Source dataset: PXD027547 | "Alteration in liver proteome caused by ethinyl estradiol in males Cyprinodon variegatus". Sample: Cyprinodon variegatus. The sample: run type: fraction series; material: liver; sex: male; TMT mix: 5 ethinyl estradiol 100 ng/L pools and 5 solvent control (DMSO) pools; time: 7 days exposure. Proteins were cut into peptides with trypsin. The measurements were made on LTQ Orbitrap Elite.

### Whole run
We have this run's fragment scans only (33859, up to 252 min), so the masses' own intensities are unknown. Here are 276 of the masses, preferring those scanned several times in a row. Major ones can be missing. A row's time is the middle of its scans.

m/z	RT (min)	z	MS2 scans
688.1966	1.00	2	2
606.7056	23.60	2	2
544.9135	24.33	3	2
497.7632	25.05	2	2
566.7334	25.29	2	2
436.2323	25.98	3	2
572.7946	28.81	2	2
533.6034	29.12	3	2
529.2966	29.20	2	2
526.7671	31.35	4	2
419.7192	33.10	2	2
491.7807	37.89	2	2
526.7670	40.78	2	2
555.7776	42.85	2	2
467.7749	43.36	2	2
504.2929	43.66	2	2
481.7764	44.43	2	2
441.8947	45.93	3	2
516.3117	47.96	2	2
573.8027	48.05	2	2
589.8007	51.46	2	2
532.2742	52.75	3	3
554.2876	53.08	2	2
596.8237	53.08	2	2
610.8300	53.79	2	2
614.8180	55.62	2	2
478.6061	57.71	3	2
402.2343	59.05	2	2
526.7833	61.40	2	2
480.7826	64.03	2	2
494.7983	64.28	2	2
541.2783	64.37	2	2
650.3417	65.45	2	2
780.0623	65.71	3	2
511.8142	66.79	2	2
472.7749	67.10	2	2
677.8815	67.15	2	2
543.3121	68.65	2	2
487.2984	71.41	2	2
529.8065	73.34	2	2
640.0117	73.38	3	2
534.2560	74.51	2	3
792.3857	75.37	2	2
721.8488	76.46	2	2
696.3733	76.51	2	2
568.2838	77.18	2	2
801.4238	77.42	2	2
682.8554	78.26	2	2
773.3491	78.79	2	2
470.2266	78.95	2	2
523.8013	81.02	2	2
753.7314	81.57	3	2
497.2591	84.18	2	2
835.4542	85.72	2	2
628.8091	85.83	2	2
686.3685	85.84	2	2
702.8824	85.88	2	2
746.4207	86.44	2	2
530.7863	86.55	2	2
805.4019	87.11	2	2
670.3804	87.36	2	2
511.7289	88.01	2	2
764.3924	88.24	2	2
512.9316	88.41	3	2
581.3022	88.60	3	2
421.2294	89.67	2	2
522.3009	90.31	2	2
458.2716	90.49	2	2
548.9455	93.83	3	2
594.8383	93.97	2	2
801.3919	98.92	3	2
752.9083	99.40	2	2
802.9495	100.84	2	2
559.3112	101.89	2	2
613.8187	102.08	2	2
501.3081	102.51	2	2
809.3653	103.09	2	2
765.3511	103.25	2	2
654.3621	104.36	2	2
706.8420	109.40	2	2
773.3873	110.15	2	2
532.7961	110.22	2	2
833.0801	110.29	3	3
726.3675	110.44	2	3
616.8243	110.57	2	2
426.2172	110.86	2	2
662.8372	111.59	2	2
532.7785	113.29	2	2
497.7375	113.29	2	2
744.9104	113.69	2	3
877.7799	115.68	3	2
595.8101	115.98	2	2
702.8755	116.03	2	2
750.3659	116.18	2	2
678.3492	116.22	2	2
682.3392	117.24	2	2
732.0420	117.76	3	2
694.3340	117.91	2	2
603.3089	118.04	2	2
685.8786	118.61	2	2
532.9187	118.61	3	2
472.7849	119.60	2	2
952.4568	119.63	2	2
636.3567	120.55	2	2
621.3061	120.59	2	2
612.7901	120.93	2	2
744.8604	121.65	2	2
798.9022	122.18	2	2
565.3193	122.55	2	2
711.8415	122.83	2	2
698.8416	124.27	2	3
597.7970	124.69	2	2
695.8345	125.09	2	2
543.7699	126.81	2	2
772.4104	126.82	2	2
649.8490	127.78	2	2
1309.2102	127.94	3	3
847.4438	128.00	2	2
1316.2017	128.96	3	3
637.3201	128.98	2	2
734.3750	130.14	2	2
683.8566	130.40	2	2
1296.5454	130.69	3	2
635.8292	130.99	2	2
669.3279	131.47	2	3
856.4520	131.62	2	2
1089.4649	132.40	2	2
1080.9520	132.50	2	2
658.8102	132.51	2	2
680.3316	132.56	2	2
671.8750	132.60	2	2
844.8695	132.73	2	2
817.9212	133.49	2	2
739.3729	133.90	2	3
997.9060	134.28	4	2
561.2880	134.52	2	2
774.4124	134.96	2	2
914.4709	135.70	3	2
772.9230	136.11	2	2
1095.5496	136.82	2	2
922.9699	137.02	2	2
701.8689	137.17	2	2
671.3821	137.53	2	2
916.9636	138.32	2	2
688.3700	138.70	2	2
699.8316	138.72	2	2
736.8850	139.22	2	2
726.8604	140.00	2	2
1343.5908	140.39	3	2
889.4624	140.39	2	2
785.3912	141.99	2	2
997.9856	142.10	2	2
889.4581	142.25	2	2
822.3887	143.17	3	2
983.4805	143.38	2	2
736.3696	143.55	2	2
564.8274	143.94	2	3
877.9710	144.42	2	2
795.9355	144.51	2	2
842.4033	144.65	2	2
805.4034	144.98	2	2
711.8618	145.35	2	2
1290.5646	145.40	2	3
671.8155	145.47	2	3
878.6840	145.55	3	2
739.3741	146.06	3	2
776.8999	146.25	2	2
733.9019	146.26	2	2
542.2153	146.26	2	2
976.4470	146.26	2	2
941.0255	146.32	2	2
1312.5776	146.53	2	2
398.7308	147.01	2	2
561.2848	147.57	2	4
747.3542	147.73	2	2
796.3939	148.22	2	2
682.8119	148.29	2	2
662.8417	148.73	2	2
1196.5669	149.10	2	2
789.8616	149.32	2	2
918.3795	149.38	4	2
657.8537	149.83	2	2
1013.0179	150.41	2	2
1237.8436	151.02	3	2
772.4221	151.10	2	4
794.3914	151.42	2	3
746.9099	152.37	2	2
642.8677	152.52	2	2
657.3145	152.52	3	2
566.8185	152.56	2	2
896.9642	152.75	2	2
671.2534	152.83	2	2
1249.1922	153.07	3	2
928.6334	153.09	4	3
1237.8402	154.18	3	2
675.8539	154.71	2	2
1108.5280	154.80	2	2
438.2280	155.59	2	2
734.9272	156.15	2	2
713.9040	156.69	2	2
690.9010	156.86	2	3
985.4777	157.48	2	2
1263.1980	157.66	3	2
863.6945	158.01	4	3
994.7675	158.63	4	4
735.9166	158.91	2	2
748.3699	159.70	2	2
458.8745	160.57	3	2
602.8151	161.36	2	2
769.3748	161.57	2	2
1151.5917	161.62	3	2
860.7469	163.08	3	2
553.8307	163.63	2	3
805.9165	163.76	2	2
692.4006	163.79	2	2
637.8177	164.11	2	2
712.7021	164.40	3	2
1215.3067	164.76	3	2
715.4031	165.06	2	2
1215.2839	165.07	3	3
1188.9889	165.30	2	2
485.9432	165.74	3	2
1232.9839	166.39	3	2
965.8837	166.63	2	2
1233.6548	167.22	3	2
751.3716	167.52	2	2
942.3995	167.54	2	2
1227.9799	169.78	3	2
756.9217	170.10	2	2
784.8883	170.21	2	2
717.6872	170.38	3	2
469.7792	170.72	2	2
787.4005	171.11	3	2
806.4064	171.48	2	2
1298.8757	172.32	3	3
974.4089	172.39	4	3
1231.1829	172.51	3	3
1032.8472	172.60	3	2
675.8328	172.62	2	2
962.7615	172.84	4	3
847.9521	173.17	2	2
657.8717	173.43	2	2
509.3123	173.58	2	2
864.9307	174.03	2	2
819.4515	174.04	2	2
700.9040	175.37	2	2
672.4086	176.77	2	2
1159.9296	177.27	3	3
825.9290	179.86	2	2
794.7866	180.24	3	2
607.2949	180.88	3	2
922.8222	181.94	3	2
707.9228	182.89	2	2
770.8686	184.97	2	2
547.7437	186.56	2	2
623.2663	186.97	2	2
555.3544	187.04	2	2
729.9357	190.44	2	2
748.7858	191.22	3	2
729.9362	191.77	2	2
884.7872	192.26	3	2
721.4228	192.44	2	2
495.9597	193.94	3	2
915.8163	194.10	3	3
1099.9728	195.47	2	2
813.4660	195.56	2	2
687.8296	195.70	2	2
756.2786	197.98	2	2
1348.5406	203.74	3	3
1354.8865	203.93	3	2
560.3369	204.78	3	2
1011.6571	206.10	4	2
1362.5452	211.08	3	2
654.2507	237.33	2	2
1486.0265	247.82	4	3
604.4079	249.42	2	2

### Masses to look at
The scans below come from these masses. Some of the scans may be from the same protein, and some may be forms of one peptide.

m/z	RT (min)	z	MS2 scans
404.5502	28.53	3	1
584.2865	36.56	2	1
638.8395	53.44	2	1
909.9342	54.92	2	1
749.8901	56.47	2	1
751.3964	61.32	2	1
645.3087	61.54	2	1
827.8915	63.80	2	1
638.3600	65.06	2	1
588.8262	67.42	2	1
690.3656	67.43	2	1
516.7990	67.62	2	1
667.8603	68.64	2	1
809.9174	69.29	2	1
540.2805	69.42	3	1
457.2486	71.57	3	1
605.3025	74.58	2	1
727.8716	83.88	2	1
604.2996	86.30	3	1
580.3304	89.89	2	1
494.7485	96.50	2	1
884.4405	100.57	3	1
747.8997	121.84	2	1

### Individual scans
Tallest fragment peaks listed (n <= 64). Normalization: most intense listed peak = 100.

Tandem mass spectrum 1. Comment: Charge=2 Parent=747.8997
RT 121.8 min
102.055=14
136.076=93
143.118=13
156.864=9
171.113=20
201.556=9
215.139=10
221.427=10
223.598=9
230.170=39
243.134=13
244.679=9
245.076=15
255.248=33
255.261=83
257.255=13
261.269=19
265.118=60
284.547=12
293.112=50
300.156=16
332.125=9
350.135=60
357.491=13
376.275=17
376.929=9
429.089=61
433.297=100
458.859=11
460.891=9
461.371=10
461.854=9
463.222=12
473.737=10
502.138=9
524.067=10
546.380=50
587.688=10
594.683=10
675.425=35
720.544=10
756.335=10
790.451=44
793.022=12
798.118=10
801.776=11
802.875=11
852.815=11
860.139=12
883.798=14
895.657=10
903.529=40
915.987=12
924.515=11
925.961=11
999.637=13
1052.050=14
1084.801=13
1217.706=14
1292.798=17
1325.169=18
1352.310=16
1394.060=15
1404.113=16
Best match: YEGLEIDELGK[TMT6plex] (high, 99%)
Protein: Phosphatidylethanolamine binding protein 1 (A0A3Q2D9X0)
Assignments: 376.275 (y1) | 433.297 (y2) | 546.380 (y3) | 675.425 (y4) | 790.451 (y5) | 903.529 (y6) | 293.112 (b2) | 350.135 (b3) | 463.222 (b4) | 332.125 (b3-H2O) | 265.118 (a2) | 143.118 (int GL-CO) | 171.113 (int GL) | 215.139 (int LE-CO) | 243.134 (int LE) | 245.076 (int DE) | 300.156 (int EGL) | 102.055 (immonium E) | 136.076 (immonium Y) | 230.170 (tag ion)

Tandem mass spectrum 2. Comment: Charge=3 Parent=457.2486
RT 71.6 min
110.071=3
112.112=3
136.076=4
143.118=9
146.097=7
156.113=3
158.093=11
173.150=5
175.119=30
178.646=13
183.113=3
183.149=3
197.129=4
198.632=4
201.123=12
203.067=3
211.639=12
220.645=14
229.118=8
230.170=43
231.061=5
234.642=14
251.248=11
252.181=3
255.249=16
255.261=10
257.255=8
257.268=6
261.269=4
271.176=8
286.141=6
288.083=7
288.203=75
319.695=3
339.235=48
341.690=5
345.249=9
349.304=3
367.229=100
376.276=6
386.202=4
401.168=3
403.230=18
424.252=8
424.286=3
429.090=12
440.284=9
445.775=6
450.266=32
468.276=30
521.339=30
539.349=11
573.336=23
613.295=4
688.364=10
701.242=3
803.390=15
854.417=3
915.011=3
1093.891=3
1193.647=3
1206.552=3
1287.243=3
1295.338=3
Best match: [TMT6plex]-HTVDDGLDLR (high, 99%)
Protein: Cullin-associated and neddylation-dissociated 1 (A0A3Q2GPY2)
Assignments: 175.119 (y1) | 288.203 (y2) | 403.230 (y3) | 573.336 (y5) | 688.364 (y6) | 803.390 (y7) | 367.229 (b1) | 468.276 (b2) | 234.642 (b2++) | 341.690 (b4++) | 854.417 (b6) | 158.093 (y1-NH3) | 271.176 (y2-NH3) | 386.202 (y3-NH3) | 450.266 (b2-H2O) | 339.235 (a1) | 440.284 (a2) | 539.349 (a3) | 183.113 (int TV-H2O) | 201.123 (int TV) | 203.067 (int DD-CO) | 229.118 (int LD) | 231.061 (int DD) | 286.141 (int DGL) | 288.083 (int DDG) | 401.168 (int DDGL) | 110.071 (immonium H) | 230.170 (tag ion)

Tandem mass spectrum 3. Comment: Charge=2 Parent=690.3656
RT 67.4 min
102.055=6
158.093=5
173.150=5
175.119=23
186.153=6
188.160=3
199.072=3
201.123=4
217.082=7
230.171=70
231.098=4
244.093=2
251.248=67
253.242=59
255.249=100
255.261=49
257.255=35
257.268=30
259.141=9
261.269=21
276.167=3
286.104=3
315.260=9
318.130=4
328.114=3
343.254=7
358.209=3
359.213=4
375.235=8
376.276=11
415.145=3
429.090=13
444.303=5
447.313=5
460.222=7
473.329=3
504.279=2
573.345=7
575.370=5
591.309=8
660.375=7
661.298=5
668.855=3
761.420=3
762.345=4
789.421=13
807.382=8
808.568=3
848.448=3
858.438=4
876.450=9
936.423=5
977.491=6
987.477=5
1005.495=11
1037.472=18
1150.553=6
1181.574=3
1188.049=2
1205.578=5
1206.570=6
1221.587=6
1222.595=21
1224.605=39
Best match: [TMT6plex]-ITESESEVTR (high, 99%)
Protein: Lamin A (A0A3Q2EGX0)
Assignments: 175.119 (y1) | 276.167 (y2) | 375.235 (y3) | 504.279 (y4) | 591.309 (y5) | 807.382 (y7) | 936.423 (y8) | 1037.472 (y9) | 343.254 (b1) | 444.303 (b2) | 573.345 (b3) | 660.375 (b4) | 789.421 (b5) | 876.450 (b6) | 1005.495 (b7) | 158.093 (y1-NH3) | 259.141 (y2-NH3) | 358.209 (y3-NH3) | 858.438 (b6-H2O) | 987.477 (b7-H2O) | 315.260 (a1) | 761.420 (a5) | 318.130 (int TES) | 102.055 (immonium E) | 230.171 (tag ion)

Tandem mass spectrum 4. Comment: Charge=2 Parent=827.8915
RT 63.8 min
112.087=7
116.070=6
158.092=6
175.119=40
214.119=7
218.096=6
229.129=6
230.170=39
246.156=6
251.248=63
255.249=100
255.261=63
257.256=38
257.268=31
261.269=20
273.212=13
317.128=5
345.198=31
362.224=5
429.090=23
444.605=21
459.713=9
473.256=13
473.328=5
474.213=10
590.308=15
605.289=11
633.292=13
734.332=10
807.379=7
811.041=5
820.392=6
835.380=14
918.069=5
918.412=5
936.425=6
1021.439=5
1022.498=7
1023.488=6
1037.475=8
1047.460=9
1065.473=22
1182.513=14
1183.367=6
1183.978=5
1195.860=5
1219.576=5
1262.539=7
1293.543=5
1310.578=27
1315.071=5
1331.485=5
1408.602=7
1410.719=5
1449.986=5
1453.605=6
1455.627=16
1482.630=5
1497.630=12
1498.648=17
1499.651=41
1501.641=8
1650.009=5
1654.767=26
Best match: [TMT6plex]-DQC[Carbamidomethyl]TTTEVNMAR (high, 99%)
Protein: Prefoldin subunit 3 (A0A3Q2GL62)
Assignments: 175.119 (y1) | 246.156 (y2) | 590.308 (y5) | 820.392 (y7) | 1022.498 (y9) | 1182.513 (y10) | 1310.578 (y11) | 345.198 (b1) | 473.256 (b2) | 633.292 (b3) | 734.332 (b4) | 835.380 (b5) | 936.425 (b6) | 1065.473 (b7) | 158.092 (y1-NH3) | 229.129 (y2-NH3) | 474.213 (y4-NH3) | 1293.543 (y11-NH3) | 918.412 (b6-H2O) | 1047.460 (b7-H2O) | 605.289 (a3) | 1037.475 (a7) | 1654.767 (prec) | 317.128 (int NMA) | 112.087 (immonium R-NH3) | 230.170 (tag ion)

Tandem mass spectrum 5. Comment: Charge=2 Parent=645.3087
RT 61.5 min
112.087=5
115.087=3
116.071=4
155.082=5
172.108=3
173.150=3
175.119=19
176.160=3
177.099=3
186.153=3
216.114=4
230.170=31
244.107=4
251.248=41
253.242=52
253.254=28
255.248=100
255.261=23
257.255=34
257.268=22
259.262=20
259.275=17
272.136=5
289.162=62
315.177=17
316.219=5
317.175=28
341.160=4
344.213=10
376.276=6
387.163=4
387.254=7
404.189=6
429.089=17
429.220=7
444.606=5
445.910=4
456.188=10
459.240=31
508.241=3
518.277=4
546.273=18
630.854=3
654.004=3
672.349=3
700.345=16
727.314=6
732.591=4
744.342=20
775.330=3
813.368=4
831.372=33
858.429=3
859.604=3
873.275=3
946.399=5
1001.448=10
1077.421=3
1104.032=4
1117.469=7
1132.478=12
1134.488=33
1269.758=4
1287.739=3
Best match: [TMT6plex]-NDSPGWDGGR (fairly high, 95%)
Protein: RNA helicase (A0A3Q2DNS6)
Assignments: 175.119 (y1) | 289.162 (y3) | 404.189 (y4) | 744.342 (y7) | 831.372 (y8) | 946.399 (y9) | 344.213 (b1) | 459.240 (b2) | 546.273 (b3) | 700.345 (b5) | 1001.448 (b7) | 272.136 (y3-NH3) | 387.163 (y4-NH3) | 727.314 (y7-NH3) | 813.368 (y8-H2O) | 316.219 (a1) | 518.277 (a3) | 672.349 (a5) | 341.160 (int PGW) | 456.188 (int PGWD) | 112.087 (immonium R-NH3) | 230.170 (tag ion)

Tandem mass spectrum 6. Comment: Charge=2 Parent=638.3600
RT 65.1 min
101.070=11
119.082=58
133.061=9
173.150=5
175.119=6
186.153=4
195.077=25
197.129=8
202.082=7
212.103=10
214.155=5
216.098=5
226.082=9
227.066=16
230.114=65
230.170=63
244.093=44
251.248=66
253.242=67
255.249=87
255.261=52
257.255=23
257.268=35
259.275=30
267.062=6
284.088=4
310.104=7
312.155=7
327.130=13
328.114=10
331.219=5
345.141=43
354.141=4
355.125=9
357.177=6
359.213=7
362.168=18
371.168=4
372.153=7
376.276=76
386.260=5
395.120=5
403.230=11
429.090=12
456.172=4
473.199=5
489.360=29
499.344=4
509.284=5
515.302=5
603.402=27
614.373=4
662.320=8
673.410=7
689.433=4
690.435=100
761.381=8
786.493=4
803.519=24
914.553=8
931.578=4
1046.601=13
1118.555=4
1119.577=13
Best match: TQDQISNIK[TMT6plex] (high, 99%)
Protein: LIM and SH3 domain protein 1 (A0A3Q2E3X3)
Assignments: 376.276 (y1) | 489.360 (y2) | 603.402 (y3) | 690.435 (y4) | 803.519 (y5) | 931.578 (y6) | 1046.601 (y7) | 230.114 (b2) | 345.141 (b3) | 473.199 (b4) | 673.410 (y4-NH3) | 786.493 (y5-NH3) | 914.553 (y6-NH3) | 212.103 (b2-H2O) | 327.130 (b3-H2O) | 328.114 (b3-NH3) | 456.172 (b4-NH3) | 357.177 (int DQI) | 372.153 (int QDQ) | 101.070 (immonium Q) | 230.170 (tag ion)

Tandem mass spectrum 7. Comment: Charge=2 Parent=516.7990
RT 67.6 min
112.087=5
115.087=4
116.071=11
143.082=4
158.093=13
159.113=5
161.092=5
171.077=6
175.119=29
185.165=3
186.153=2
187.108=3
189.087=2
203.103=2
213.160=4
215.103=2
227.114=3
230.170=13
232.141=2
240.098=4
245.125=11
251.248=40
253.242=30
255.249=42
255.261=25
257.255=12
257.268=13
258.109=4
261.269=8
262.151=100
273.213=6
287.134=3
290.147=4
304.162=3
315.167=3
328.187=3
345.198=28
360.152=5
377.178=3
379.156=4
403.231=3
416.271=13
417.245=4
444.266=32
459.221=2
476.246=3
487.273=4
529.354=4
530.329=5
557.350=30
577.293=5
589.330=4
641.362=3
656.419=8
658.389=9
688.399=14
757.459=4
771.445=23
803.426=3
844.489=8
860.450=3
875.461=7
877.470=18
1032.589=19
Best match: [TMT6plex]-DVIVDSR (fairly high, 95%)
Protein: Fibrinogen alpha chain-like (A0A3Q2DFV0)
Assignments: 175.119 (y1) | 262.151 (y2) | 377.178 (y3) | 476.246 (y4) | 589.330 (y5) | 688.399 (y6) | 345.198 (b1) | 444.266 (b2) | 557.350 (b3) | 656.419 (b4) | 771.445 (b5) | 158.093 (y1-NH3) | 245.125 (y2-NH3) | 360.152 (y3-NH3) | 459.221 (y4-NH3) | 416.271 (a2) | 529.354 (a3) | 1032.589 (prec) | 185.165 (int VI-CO) | 187.108 (int VD-CO) | 213.160 (int VI) | 215.103 (int VD) | 328.187 (int IVD) | 112.087 (immonium R-NH3) | 230.170 (tag ion)

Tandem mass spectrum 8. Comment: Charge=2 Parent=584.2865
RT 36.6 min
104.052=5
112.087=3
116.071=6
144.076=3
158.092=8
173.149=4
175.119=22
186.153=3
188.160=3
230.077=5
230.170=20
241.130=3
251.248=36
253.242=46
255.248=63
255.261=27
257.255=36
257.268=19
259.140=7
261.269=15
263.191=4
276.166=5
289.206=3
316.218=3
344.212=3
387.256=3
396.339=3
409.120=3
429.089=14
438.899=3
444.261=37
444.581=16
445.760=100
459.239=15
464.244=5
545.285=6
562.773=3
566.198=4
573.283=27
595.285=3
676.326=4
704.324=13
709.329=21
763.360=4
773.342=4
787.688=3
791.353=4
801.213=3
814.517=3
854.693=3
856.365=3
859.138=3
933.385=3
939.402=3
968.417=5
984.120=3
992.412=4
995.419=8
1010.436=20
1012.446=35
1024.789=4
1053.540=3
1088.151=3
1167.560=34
Best match: [TMT6plex]-NDNMSTTR (high, 99%)
Protein: Cullin-associated and neddylation-dissociated 1 (A0A3Q2GPY2)
Assignments: 175.119 (y1) | 276.166 (y2) | 464.244 (y4) | 595.285 (y5) | 709.329 (y6) | 344.212 (b1) | 459.239 (b2) | 573.283 (b3) | 704.324 (b4) | 791.353 (b5) | 158.092 (y1-NH3) | 259.140 (y2-NH3) | 773.342 (b5-H2O) | 316.218 (a1) | 545.285 (a3) | 676.326 (a4) | 763.360 (a5) | 1167.560 (prec) | 104.052 (immonium M) | 112.087 (immonium R-NH3) | 230.170 (tag ion)

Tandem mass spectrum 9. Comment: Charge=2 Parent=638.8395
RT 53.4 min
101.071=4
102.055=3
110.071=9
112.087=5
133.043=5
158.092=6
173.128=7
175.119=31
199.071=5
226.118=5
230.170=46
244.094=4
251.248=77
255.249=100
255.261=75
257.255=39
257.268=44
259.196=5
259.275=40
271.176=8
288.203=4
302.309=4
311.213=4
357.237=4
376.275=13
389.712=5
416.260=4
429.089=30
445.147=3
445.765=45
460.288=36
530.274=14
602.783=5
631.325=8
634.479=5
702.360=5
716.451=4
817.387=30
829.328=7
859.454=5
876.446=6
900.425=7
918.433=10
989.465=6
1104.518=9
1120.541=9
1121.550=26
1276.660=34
Best match: [TMT6plex]-GNETADTALR (high, 99%)
Protein: Prefoldin subunit 3 (A0A3Q2GL62)
Assignments: 175.119 (y1) | 288.203 (y2) | 460.288 (y4) | 876.446 (y8) | 530.274 (b3) | 631.325 (b4) | 702.360 (b5) | 817.387 (b6) | 918.433 (b7) | 989.465 (b8) | 158.092 (y1-NH3) | 271.176 (y2-NH3) | 900.425 (b7-H2O) | 259.196 (a1) | 1276.660 (prec) | 102.055 (immonium E) | 112.087 (immonium R-NH3) | 230.170 (tag ion)

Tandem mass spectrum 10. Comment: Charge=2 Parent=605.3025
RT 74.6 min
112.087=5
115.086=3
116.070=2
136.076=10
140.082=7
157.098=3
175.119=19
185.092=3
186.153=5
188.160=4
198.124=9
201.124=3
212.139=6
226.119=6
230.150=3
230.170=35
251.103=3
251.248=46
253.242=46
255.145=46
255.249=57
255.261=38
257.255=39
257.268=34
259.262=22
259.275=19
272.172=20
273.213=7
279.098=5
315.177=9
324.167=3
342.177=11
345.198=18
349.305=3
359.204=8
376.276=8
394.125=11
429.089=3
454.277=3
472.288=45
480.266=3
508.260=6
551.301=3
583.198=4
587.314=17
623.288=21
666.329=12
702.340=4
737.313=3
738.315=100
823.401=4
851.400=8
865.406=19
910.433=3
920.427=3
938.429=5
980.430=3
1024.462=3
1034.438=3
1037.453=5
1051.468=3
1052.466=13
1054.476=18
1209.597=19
Best match: [TMT6plex]-DYDDISPR (high, 99%)
Protein: Heterogeneous nuclear ribonucleoprotein K (A0A3Q2DTJ8)
Assignments: 175.119 (y1) | 272.172 (y2) | 359.204 (y3) | 472.288 (y4) | 587.314 (y5) | 702.340 (y6) | 865.406 (y7) | 345.198 (b1) | 508.260 (b2) | 623.288 (b3) | 738.315 (b4) | 851.400 (b5) | 938.429 (b6) | 255.145 (y2-NH3) | 342.177 (y3-NH3) | 454.277 (y4-H2O) | 920.427 (b6-H2O) | 480.266 (a2) | 823.401 (a5) | 910.433 (a6) | 1209.597 (prec) | 157.098 (int SP-CO) | 185.092 (int SP) | 201.124 (int IS) | 251.103 (int YD-CO) | 279.098 (int YD) | 394.125 (int YDD) | 112.087 (immonium R-NH3) | 136.076 (immonium Y) | 230.170 (tag ion)

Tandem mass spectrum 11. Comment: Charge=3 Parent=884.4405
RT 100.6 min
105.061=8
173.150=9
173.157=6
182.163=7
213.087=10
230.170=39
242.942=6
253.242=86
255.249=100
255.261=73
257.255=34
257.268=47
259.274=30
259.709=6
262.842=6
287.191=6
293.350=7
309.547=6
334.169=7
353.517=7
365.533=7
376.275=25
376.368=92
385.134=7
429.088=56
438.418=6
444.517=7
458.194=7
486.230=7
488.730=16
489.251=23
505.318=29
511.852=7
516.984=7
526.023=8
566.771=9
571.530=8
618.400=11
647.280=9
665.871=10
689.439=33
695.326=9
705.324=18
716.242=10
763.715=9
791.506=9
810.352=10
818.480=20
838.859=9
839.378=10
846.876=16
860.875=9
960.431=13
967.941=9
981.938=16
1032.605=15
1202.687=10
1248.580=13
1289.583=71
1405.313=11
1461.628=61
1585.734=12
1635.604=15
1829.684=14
Best match: [TMT6plex]-GSDTDRDTPDGDSATIEALEK[TMT6plex] (high, 99%)
Protein: Phospholipase A2, group XIIB (A0A3Q2CKG5)
Assignments: 376.275 (y1) | 505.318 (y2) | 618.400 (y3) | 689.439 (y4) | 818.480 (y5) | 1032.605 (y7) | 287.191 (b1) | 489.251 (b3) | 705.324 (b5) | 488.730 (b7++) | 1289.583 (b10) | 1461.628 (b12) | 810.352 (b14++) | 860.875 (b15++) | 981.938 (b17++) | 385.134 (int PDGD) | 230.170 (tag ion)

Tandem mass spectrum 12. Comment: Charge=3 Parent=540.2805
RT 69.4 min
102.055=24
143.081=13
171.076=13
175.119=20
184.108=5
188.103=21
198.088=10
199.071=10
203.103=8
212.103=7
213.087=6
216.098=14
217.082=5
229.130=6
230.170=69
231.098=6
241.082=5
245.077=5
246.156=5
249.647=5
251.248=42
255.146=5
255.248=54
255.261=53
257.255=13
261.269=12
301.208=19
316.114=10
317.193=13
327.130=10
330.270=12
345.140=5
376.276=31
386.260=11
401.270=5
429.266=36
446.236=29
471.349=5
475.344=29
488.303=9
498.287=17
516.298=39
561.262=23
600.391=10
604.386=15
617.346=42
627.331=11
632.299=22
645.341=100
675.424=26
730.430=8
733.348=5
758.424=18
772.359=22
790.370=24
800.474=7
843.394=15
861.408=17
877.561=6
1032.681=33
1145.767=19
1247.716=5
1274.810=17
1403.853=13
Best match: [TMT6plex]-AQSELAGTADEAAR (high, 99%)
Protein: ATP synthase F(1) complex subunit delta, mitochondrial (A0A3Q2E3D0)
Assignments: 175.119 (y1) | 246.156 (y2) | 317.193 (y3) | 446.236 (y4) | 561.262 (y5) | 632.299 (y6) | 733.348 (y7) | 790.370 (y8) | 861.408 (y9) | 301.208 (b1) | 429.266 (b2) | 516.298 (b3) | 645.341 (b4) | 758.424 (b5) | 229.130 (y2-NH3) | 772.359 (y8-H2O) | 843.394 (y9-H2O) | 498.287 (b3-H2O) | 627.331 (b4-H2O) | 401.270 (a2) | 488.303 (a3) | 617.346 (a4) | 730.430 (a5) | 316.114 (int ADE) | 327.130 (int QSE-H2O) | 345.140 (int QSE) | 102.055 (immonium E) | 230.170 (tag ion)

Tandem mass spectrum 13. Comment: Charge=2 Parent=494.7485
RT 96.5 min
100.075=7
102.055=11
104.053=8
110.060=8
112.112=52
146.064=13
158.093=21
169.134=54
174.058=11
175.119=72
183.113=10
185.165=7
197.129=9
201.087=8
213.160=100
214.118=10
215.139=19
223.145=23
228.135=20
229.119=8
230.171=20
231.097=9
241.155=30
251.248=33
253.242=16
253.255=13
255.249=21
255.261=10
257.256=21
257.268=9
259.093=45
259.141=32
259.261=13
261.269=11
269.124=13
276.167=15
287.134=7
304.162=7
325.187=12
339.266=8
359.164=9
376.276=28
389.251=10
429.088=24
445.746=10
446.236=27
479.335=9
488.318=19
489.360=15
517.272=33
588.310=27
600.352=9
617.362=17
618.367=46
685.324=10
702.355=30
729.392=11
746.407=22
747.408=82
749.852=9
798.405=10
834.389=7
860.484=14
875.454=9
Best match: [Acetyl]-MLNAAAAER (high, 99%)
Protein: Methyltransferase-like 26 (A0A3Q2G265)
Assignments: 175.119 (y1) | 304.162 (y2) | 446.236 (y4) | 517.272 (y5) | 259.141 (y5++) | 588.310 (y6) | 702.355 (y7) | 174.058 (b1) | 158.093 (y1-NH3) | 287.134 (y2-NH3) | 798.405 (y8-NH3) | 146.064 (a1) | 214.118 (int AAA) | 102.055 (immonium E) | 104.053 (immonium M)

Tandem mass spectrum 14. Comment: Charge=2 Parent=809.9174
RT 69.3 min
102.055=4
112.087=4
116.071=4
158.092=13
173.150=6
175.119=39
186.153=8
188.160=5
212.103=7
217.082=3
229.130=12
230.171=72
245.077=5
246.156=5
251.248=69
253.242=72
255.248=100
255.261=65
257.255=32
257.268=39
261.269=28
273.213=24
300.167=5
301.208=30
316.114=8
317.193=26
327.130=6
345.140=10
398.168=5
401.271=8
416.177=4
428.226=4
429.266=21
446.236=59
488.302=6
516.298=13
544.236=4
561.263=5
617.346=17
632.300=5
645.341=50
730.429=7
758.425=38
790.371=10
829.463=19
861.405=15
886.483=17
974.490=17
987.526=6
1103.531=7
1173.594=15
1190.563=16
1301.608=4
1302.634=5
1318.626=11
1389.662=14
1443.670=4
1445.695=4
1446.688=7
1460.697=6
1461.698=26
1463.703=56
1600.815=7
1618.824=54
Same neutral mass as scan 12, in a different charge state and at about the same time. Shared peaks include scan 12's y1, y2, y3, y4, y5, y6, y8 and y9.
Best match: [TMT6plex]-AQSELAGTADEAAR (high, 99%)
Protein: ATP synthase F(1) complex subunit delta, mitochondrial (A0A3Q2E3D0)
Assignments: 175.119 (y1) | 246.156 (y2) | 317.193 (y3) | 446.236 (y4) | 561.263 (y5) | 632.300 (y6) | 790.371 (y8) | 861.405 (y9) | 974.490 (y10) | 1103.531 (y11) | 1190.563 (y12) | 1318.626 (y13) | 301.208 (b1) | 429.266 (b2) | 516.298 (b3) | 645.341 (b4) | 758.425 (b5) | 829.463 (b6) | 886.483 (b7) | 987.526 (b8) | 1173.594 (b10) | 1302.634 (b11) | 158.092 (y1-NH3) | 229.130 (y2-NH3) | 300.167 (y3-NH3) | 428.226 (y4-H2O) | 544.236 (y5-NH3) | 1301.608 (y13-NH3) | 273.213 (a1) | 401.271 (a2) | 488.302 (a3) | 617.346 (a4) | 730.429 (a5) | 1618.824 (prec) | 217.082 (int SE) | 245.077 (int DE) | 316.114 (int ADE) | 327.130 (int QSE-H2O) | 345.140 (int QSE) | 102.055 (immonium E) | 112.087 (immonium R-NH3) | 230.171 (tag ion)

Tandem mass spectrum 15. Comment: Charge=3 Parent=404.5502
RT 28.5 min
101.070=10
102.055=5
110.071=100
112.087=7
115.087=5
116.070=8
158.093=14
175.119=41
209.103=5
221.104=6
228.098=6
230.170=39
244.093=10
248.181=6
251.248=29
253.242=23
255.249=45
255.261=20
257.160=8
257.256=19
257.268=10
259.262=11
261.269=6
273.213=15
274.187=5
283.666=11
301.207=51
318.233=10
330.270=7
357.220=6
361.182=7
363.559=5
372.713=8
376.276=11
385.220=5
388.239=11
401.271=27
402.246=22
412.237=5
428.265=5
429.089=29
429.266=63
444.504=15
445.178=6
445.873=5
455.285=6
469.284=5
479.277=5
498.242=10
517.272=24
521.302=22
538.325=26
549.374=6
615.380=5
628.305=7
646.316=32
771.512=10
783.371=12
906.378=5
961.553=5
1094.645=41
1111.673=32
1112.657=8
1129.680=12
Best match: [TMT6plex]-AQHEDQVR (high, 99%)
Protein: Lamin A (A0A3Q2EGX0)
Assignments: 175.119 (y1) | 274.187 (y2) | 402.246 (y3) | 517.272 (y4) | 646.316 (y5) | 783.371 (y6) | 301.207 (b1) | 429.266 (b2) | 283.666 (b3++) | 158.093 (y1-NH3) | 257.160 (y2-NH3) | 385.220 (y3-NH3) | 628.305 (y5-H2O) | 412.237 (b2-NH3) | 273.213 (a1) | 401.271 (a2) | 538.325 (a3) | 244.093 (int DQ) | 101.070 (immonium Q) | 102.055 (immonium E) | 110.071 (immonium H) | 112.087 (immonium R-NH3) | 230.170 (tag ion)

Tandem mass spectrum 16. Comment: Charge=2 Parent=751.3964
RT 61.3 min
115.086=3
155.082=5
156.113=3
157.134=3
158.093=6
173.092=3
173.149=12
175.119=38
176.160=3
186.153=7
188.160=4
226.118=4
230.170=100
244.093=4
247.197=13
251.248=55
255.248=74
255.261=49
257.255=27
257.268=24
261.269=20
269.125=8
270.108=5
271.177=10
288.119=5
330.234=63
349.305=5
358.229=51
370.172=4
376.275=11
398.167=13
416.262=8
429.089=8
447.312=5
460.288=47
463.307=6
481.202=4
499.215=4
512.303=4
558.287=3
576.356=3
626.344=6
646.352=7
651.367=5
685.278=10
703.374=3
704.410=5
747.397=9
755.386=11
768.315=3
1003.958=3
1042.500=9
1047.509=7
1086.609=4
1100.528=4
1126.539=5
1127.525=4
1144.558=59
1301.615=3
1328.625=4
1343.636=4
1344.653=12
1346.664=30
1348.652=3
Against scan 9, the neutral mass is about 225.11 Da heavier. The peaks in common include scan 9's y1 and y4. Moved by the same mass: scan 9's b3 to 755.386 (b5 here), b6 to 1042.500 (b8 here).
Best match: [TMT6plex]-QPGNETADTALR (high, 99%)
Protein: Prefoldin subunit 3 (A0A3Q2GL62)
Assignments: 175.119 (y1) | 460.288 (y4) | 646.352 (y6) | 747.397 (y7) | 1047.509 (y10) | 1144.558 (y11) | 358.229 (b1) | 512.303 (b3) | 626.344 (b4) | 755.386 (b5) | 1042.500 (b8) | 158.093 (y1-NH3) | 271.177 (y2-NH3) | 558.287 (y5-NH3) | 1127.525 (y11-NH3) | 330.234 (a1) | 269.125 (int PGN) | 270.108 (int TAD-H2O) | 288.119 (int TAD) | 398.167 (int PGNE) | 499.215 (int PGNET) | 230.170 (tag ion)

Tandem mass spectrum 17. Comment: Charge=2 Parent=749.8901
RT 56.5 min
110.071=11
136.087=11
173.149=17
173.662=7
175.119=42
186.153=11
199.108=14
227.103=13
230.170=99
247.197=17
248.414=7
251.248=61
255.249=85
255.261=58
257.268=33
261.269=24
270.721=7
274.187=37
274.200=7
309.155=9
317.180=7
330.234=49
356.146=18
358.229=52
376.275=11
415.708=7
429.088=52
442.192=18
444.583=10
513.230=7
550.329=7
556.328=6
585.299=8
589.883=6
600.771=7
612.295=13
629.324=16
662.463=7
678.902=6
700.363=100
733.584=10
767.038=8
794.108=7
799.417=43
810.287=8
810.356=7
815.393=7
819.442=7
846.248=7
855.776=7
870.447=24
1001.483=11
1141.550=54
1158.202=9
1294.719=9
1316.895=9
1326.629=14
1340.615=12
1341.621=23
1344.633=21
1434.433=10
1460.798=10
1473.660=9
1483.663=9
Best match: [TMT6plex]-QPTQDAPEEVR (high, 99%)
Protein: CWC15 spliceosome associated protein homolog (A0A3Q2D1E1)
Assignments: 175.119 (y1) | 274.187 (y2) | 629.324 (y5) | 700.363 (y6) | 815.393 (y7) | 1141.550 (y10) | 358.229 (b1) | 556.328 (b3) | 799.417 (b5) | 870.447 (b6) | 612.295 (y5-NH3) | 330.234 (a1) | 356.146 (int PEE) | 442.192 (int PTQD) | 513.230 (int PTQDA) | 230.170 (tag ion)

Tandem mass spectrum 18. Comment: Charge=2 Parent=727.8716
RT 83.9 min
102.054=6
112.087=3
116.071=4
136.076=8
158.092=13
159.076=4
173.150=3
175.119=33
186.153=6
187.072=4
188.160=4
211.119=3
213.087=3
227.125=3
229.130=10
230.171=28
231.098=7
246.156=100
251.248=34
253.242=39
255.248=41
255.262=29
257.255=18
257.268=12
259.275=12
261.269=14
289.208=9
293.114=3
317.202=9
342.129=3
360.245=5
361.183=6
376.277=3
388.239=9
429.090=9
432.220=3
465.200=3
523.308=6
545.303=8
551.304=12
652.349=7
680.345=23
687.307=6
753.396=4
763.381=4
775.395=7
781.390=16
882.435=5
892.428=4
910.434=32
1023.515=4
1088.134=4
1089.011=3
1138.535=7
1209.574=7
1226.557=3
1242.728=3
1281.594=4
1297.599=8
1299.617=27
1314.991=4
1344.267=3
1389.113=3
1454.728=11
Best match: [TMT6plex]-SAYETELADAR (high, 99%)
Protein: Lamin A (A0A3Q2EGX0)
Assignments: 175.119 (y1) | 246.156 (y2) | 361.183 (y3) | 432.220 (y4) | 545.303 (y5) | 775.395 (y7) | 1138.535 (y10) | 317.202 (b1) | 388.239 (b2) | 551.304 (b3) | 680.345 (b4) | 781.390 (b5) | 910.434 (b6) | 1023.515 (b7) | 1209.574 (b9) | 158.092 (y1-NH3) | 229.130 (y2-NH3) | 763.381 (b5-H2O) | 892.428 (b6-H2O) | 289.208 (a1) | 360.245 (a2) | 523.308 (a3) | 652.349 (a4) | 753.396 (a5) | 882.435 (a6) | 1454.728 (prec) | 159.076 (int AD-CO) | 187.072 (int AD) | 213.087 (int ET-H2O) | 231.098 (int ET) | 293.114 (int YE) | 465.200 (int AYET) | 102.054 (immonium E) | 112.087 (immonium R-NH3) | 136.076 (immonium Y) | 230.171 (tag ion)

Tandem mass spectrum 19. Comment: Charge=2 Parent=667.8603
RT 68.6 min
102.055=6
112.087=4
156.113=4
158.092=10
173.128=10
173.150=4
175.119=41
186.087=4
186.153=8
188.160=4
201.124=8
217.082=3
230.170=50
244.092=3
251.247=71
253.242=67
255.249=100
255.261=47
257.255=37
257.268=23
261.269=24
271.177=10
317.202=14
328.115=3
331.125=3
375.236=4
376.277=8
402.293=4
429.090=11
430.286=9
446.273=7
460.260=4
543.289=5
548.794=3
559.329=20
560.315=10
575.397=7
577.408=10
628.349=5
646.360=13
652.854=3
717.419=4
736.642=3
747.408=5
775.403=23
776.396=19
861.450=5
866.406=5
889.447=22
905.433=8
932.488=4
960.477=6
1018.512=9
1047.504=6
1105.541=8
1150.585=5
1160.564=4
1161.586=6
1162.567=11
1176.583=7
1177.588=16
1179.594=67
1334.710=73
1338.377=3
Best match: [TMT6plex]-SLESENASLR (high, 99%)
Protein: Lamin A (A0A3Q2EGX0)
Assignments: 175.119 (y1) | 375.236 (y3) | 446.273 (y4) | 560.315 (y5) | 776.396 (y7) | 905.433 (y8) | 1018.512 (y9) | 317.202 (b1) | 430.286 (b2) | 559.329 (b3) | 646.360 (b4) | 775.403 (b5) | 889.447 (b6) | 960.477 (b7) | 158.092 (y1-NH3) | 271.177 (y2-NH3) | 543.289 (y5-NH3) | 628.349 (b4-H2O) | 402.293 (a2) | 747.408 (a5) | 861.450 (a6) | 932.488 (a7) | 1334.710 (prec) | 331.125 (int SEN) | 102.055 (immonium E) | 112.087 (immonium R-NH3) | 230.170 (tag ion)

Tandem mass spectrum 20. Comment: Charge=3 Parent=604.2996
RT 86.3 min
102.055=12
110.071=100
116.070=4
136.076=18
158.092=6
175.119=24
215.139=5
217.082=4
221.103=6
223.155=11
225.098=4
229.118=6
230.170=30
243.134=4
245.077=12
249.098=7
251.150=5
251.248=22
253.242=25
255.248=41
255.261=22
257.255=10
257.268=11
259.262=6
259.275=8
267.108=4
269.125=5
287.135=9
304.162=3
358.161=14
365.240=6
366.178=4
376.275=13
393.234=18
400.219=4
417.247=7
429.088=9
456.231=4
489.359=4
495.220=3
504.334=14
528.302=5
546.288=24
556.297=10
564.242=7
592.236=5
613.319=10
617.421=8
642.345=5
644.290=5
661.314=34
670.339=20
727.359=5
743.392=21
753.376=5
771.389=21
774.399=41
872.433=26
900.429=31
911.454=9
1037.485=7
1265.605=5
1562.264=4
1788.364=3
Best match: [TMT6plex]-YYGGTEHIDELER (high, 99%)
Protein: Serine hydroxymethyltransferase (A0A3Q2EBC7)
Assignments: 175.119 (y1) | 304.162 (y2) | 417.247 (y3) | 546.288 (y4) | 661.314 (y5) | 774.399 (y6) | 911.454 (y7) | 456.231 (y7++) | 393.234 (b1) | 556.297 (b2) | 613.319 (b3) | 670.339 (b4) | 771.389 (b5) | 900.429 (b6) | 1037.485 (b7) | 1265.605 (b9) | 158.092 (y1-NH3) | 287.135 (y2-NH3) | 400.219 (y3-NH3) | 644.290 (y5-NH3) | 753.376 (b5-H2O) | 365.240 (a1) | 528.302 (a2) | 642.345 (a4) | 743.392 (a5) | 872.433 (a6) | 215.139 (int EL-CO) | 217.082 (int DE-CO) | 223.155 (int HI-CO) | 229.118 (int ID) | 243.134 (int EL) | 245.077 (int DE) | 249.098 (int EH-H2O) | 251.150 (int HI) | 267.108 (int EH) | 358.161 (int IDE) | 366.178 (int HID) | 495.220 (int EHID) | 102.055 (immonium E) | 110.071 (immonium H) | 136.076 (immonium Y) | 230.170 (tag ion)

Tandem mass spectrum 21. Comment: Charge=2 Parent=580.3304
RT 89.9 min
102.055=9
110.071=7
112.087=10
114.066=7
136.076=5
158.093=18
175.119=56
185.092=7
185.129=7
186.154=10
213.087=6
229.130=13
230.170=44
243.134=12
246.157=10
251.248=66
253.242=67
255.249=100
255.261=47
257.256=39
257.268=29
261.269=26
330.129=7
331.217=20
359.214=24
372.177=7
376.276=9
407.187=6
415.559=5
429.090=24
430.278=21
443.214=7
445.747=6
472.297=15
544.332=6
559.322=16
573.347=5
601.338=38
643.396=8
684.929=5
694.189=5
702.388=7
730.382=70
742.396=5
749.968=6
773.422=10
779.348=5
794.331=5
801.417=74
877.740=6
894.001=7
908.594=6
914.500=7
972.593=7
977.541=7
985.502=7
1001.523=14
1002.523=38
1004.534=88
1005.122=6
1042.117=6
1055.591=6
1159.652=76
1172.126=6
Best match: [TMT6plex]-ELEEALAR (fairly high, 90%)
Protein: Lamin A (A0A3Q2EGX0)
Assignments: 175.119 (y1) | 246.157 (y2) | 430.278 (y4) | 559.322 (y5) | 359.214 (b1) | 472.297 (b2) | 601.338 (b3) | 730.382 (b4) | 801.417 (b5) | 914.500 (b6) | 158.093 (y1-NH3) | 229.130 (y2-NH3) | 331.217 (a1) | 573.347 (a3) | 702.388 (a4) | 773.422 (a5) | 1159.652 (prec) | 330.129 (int EEA) | 372.177 (int LEE) | 443.214 (int LEEA) | 102.055 (immonium E) | 112.087 (immonium R-NH3) | 230.170 (tag ion)

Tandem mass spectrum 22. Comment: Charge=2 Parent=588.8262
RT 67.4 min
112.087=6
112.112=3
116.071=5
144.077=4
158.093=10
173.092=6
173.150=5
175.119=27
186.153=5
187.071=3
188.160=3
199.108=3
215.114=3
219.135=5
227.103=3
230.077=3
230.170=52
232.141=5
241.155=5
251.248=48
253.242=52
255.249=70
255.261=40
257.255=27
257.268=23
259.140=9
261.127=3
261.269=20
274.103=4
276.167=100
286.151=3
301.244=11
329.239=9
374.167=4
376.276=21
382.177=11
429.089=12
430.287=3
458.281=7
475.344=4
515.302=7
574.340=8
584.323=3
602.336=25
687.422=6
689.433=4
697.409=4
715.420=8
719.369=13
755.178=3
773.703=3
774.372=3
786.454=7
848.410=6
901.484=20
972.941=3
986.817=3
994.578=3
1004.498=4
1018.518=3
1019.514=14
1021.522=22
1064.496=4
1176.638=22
Best match: [TMT6plex]-VEGSLADTR (high, 99%)
Protein: Lamin A (A0A3Q2EGX0)
Assignments: 175.119 (y1) | 276.167 (y2) | 719.369 (y7) | 848.410 (y8) | 329.239 (b1) | 458.281 (b2) | 515.302 (b3) | 602.336 (b4) | 715.420 (b5) | 786.454 (b6) | 901.484 (b7) | 158.093 (y1-NH3) | 259.140 (y2-NH3) | 374.167 (y3-NH3) | 584.323 (b4-H2O) | 697.409 (b5-H2O) | 301.244 (a1) | 430.287 (a2) | 574.340 (a4) | 687.422 (a5) | 1176.638 (prec) | 274.103 (int EGS) | 112.087 (immonium R-NH3) | 230.170 (tag ion)

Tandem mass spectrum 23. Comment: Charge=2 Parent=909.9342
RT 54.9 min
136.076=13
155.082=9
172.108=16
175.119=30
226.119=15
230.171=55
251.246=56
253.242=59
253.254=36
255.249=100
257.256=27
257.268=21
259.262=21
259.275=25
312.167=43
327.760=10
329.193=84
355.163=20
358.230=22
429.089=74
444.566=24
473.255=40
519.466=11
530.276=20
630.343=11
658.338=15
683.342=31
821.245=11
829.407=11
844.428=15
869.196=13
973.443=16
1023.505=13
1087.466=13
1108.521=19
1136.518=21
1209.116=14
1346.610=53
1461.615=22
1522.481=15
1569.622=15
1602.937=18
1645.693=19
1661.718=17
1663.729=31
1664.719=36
Best match: [TMT6plex]-QDGQGGGSGYPGAEPGR (high, 99%)
Protein: EWS RNA-binding protein 1b (A0A3Q2D020)
Assignments: 175.119 (y1) | 329.193 (y3) | 683.342 (y7) | 1346.610 (y15) | 1461.615 (y16) | 358.230 (b1) | 473.255 (b2) | 530.276 (b3) | 658.338 (b4) | 829.407 (b7) | 973.443 (b9) | 1136.518 (b10) | 312.167 (y3-NH3) | 1087.466 (y12-NH3) | 630.343 (a4) | 1108.521 (a10) | 226.119 (int PGA) | 355.163 (int PGAE) | 136.076 (immonium Y) | 230.171 (tag ion)

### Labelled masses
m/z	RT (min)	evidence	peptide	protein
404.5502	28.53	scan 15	[TMT6plex]-AQHEDQVR	Lamin A (A0A3Q2EGX0)
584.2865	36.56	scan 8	[TMT6plex]-NDNMSTTR	Cullin-associated and neddylation-dissociated 1 (A0A3Q2GPY2)
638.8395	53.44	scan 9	[TMT6plex]-GNETADTALR	Prefoldin subunit 3 (A0A3Q2GL62)
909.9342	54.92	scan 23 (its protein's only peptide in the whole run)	[TMT6plex]-QDGQGGGSGYPGAEPGR	EWS RNA-binding protein 1b (A0A3Q2D020) (rests on one peptide)
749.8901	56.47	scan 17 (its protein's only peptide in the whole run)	[TMT6plex]-QPTQDAPEEVR	CWC15 spliceosome associated protein homolog (A0A3Q2D1E1) (rests on one peptide)
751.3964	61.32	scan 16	[TMT6plex]-QPGNETADTALR	Prefoldin subunit 3 (A0A3Q2GL62)
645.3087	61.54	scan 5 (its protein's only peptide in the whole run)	[TMT6plex]-NDSPGWDGGR	RNA helicase (A0A3Q2DNS6) (rests on one peptide)
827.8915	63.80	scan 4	[TMT6plex]-DQC[Carbamidomethyl]TTTEVNMAR	Prefoldin subunit 3 (A0A3Q2GL62)
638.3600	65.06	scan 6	TQDQISNIK[TMT6plex]	LIM and SH3 domain protein 1 (A0A3Q2E3X3)
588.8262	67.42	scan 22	[TMT6plex]-VEGSLADTR	Lamin A (A0A3Q2EGX0)
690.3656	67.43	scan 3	[TMT6plex]-ITESESEVTR	Lamin A (A0A3Q2EGX0)
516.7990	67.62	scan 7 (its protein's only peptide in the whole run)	[TMT6plex]-DVIVDSR	Fibrinogen alpha chain-like (A0A3Q2DFV0) (rests on one peptide)
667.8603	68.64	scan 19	[TMT6plex]-SLESENASLR	Lamin A (A0A3Q2EGX0)
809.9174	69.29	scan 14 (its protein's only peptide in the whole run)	[TMT6plex]-AQSELAGTADEAAR	ATP synthase F(1) complex subunit delta, mitochondrial (A0A3Q2E3D0) (rests on one peptide)
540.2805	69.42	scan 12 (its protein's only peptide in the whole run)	[TMT6plex]-AQSELAGTADEAAR	ATP synthase F(1) complex subunit delta, mitochondrial (A0A3Q2E3D0) (rests on one peptide)
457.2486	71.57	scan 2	[TMT6plex]-HTVDDGLDLR	Cullin-associated and neddylation-dissociated 1 (A0A3Q2GPY2)
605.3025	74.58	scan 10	[TMT6plex]-DYDDISPR	Heterogeneous nuclear ribonucleoprotein K (A0A3Q2DTJ8)
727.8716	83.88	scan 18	[TMT6plex]-SAYETELADAR	Lamin A (A0A3Q2EGX0)
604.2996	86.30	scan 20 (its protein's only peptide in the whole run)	[TMT6plex]-YYGGTEHIDELER	Serine hydroxymethyltransferase (A0A3Q2EBC7) (rests on one peptide)
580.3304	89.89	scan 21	[TMT6plex]-ELEEALAR	Lamin A (A0A3Q2EGX0)
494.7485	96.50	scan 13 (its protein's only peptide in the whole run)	[Acetyl]-MLNAAAAER	Methyltransferase-like 26 (A0A3Q2G265) (rests on one peptide)
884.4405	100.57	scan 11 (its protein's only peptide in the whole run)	[TMT6plex]-GSDTDRDTPDGDSATIEALEK[TMT6plex]	Phospholipase A2, group XIIB (A0A3Q2CKG5) (rests on one peptide)
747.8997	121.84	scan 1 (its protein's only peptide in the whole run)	YEGLEIDELGK[TMT6plex]	Phosphatidylethanolamine binding protein 1 (A0A3Q2D9X0) (rests on one peptide)

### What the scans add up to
- Scans 2 and 8: 2 peptides of Cullin-associated and neddylation-dissociated 1 (A0A3Q2GPY2). These scans cover residues 225-232 and 1077-1086 of its 1234 residues.
- Scans 3, 15, 18, 19, 21 and 22: 6 peptides of Lamin A (A0A3Q2EGX0). These scans cover residues 43-52, 55-64, 71-81, 164-172, 242-249 and 314-321 of its 637 residues.
- Scans 4, 9 and 16: 3 peptides of Prefoldin subunit 3 (A0A3Q2GL62). These scans cover residues 36-47 and 163-174 of its 195 residues.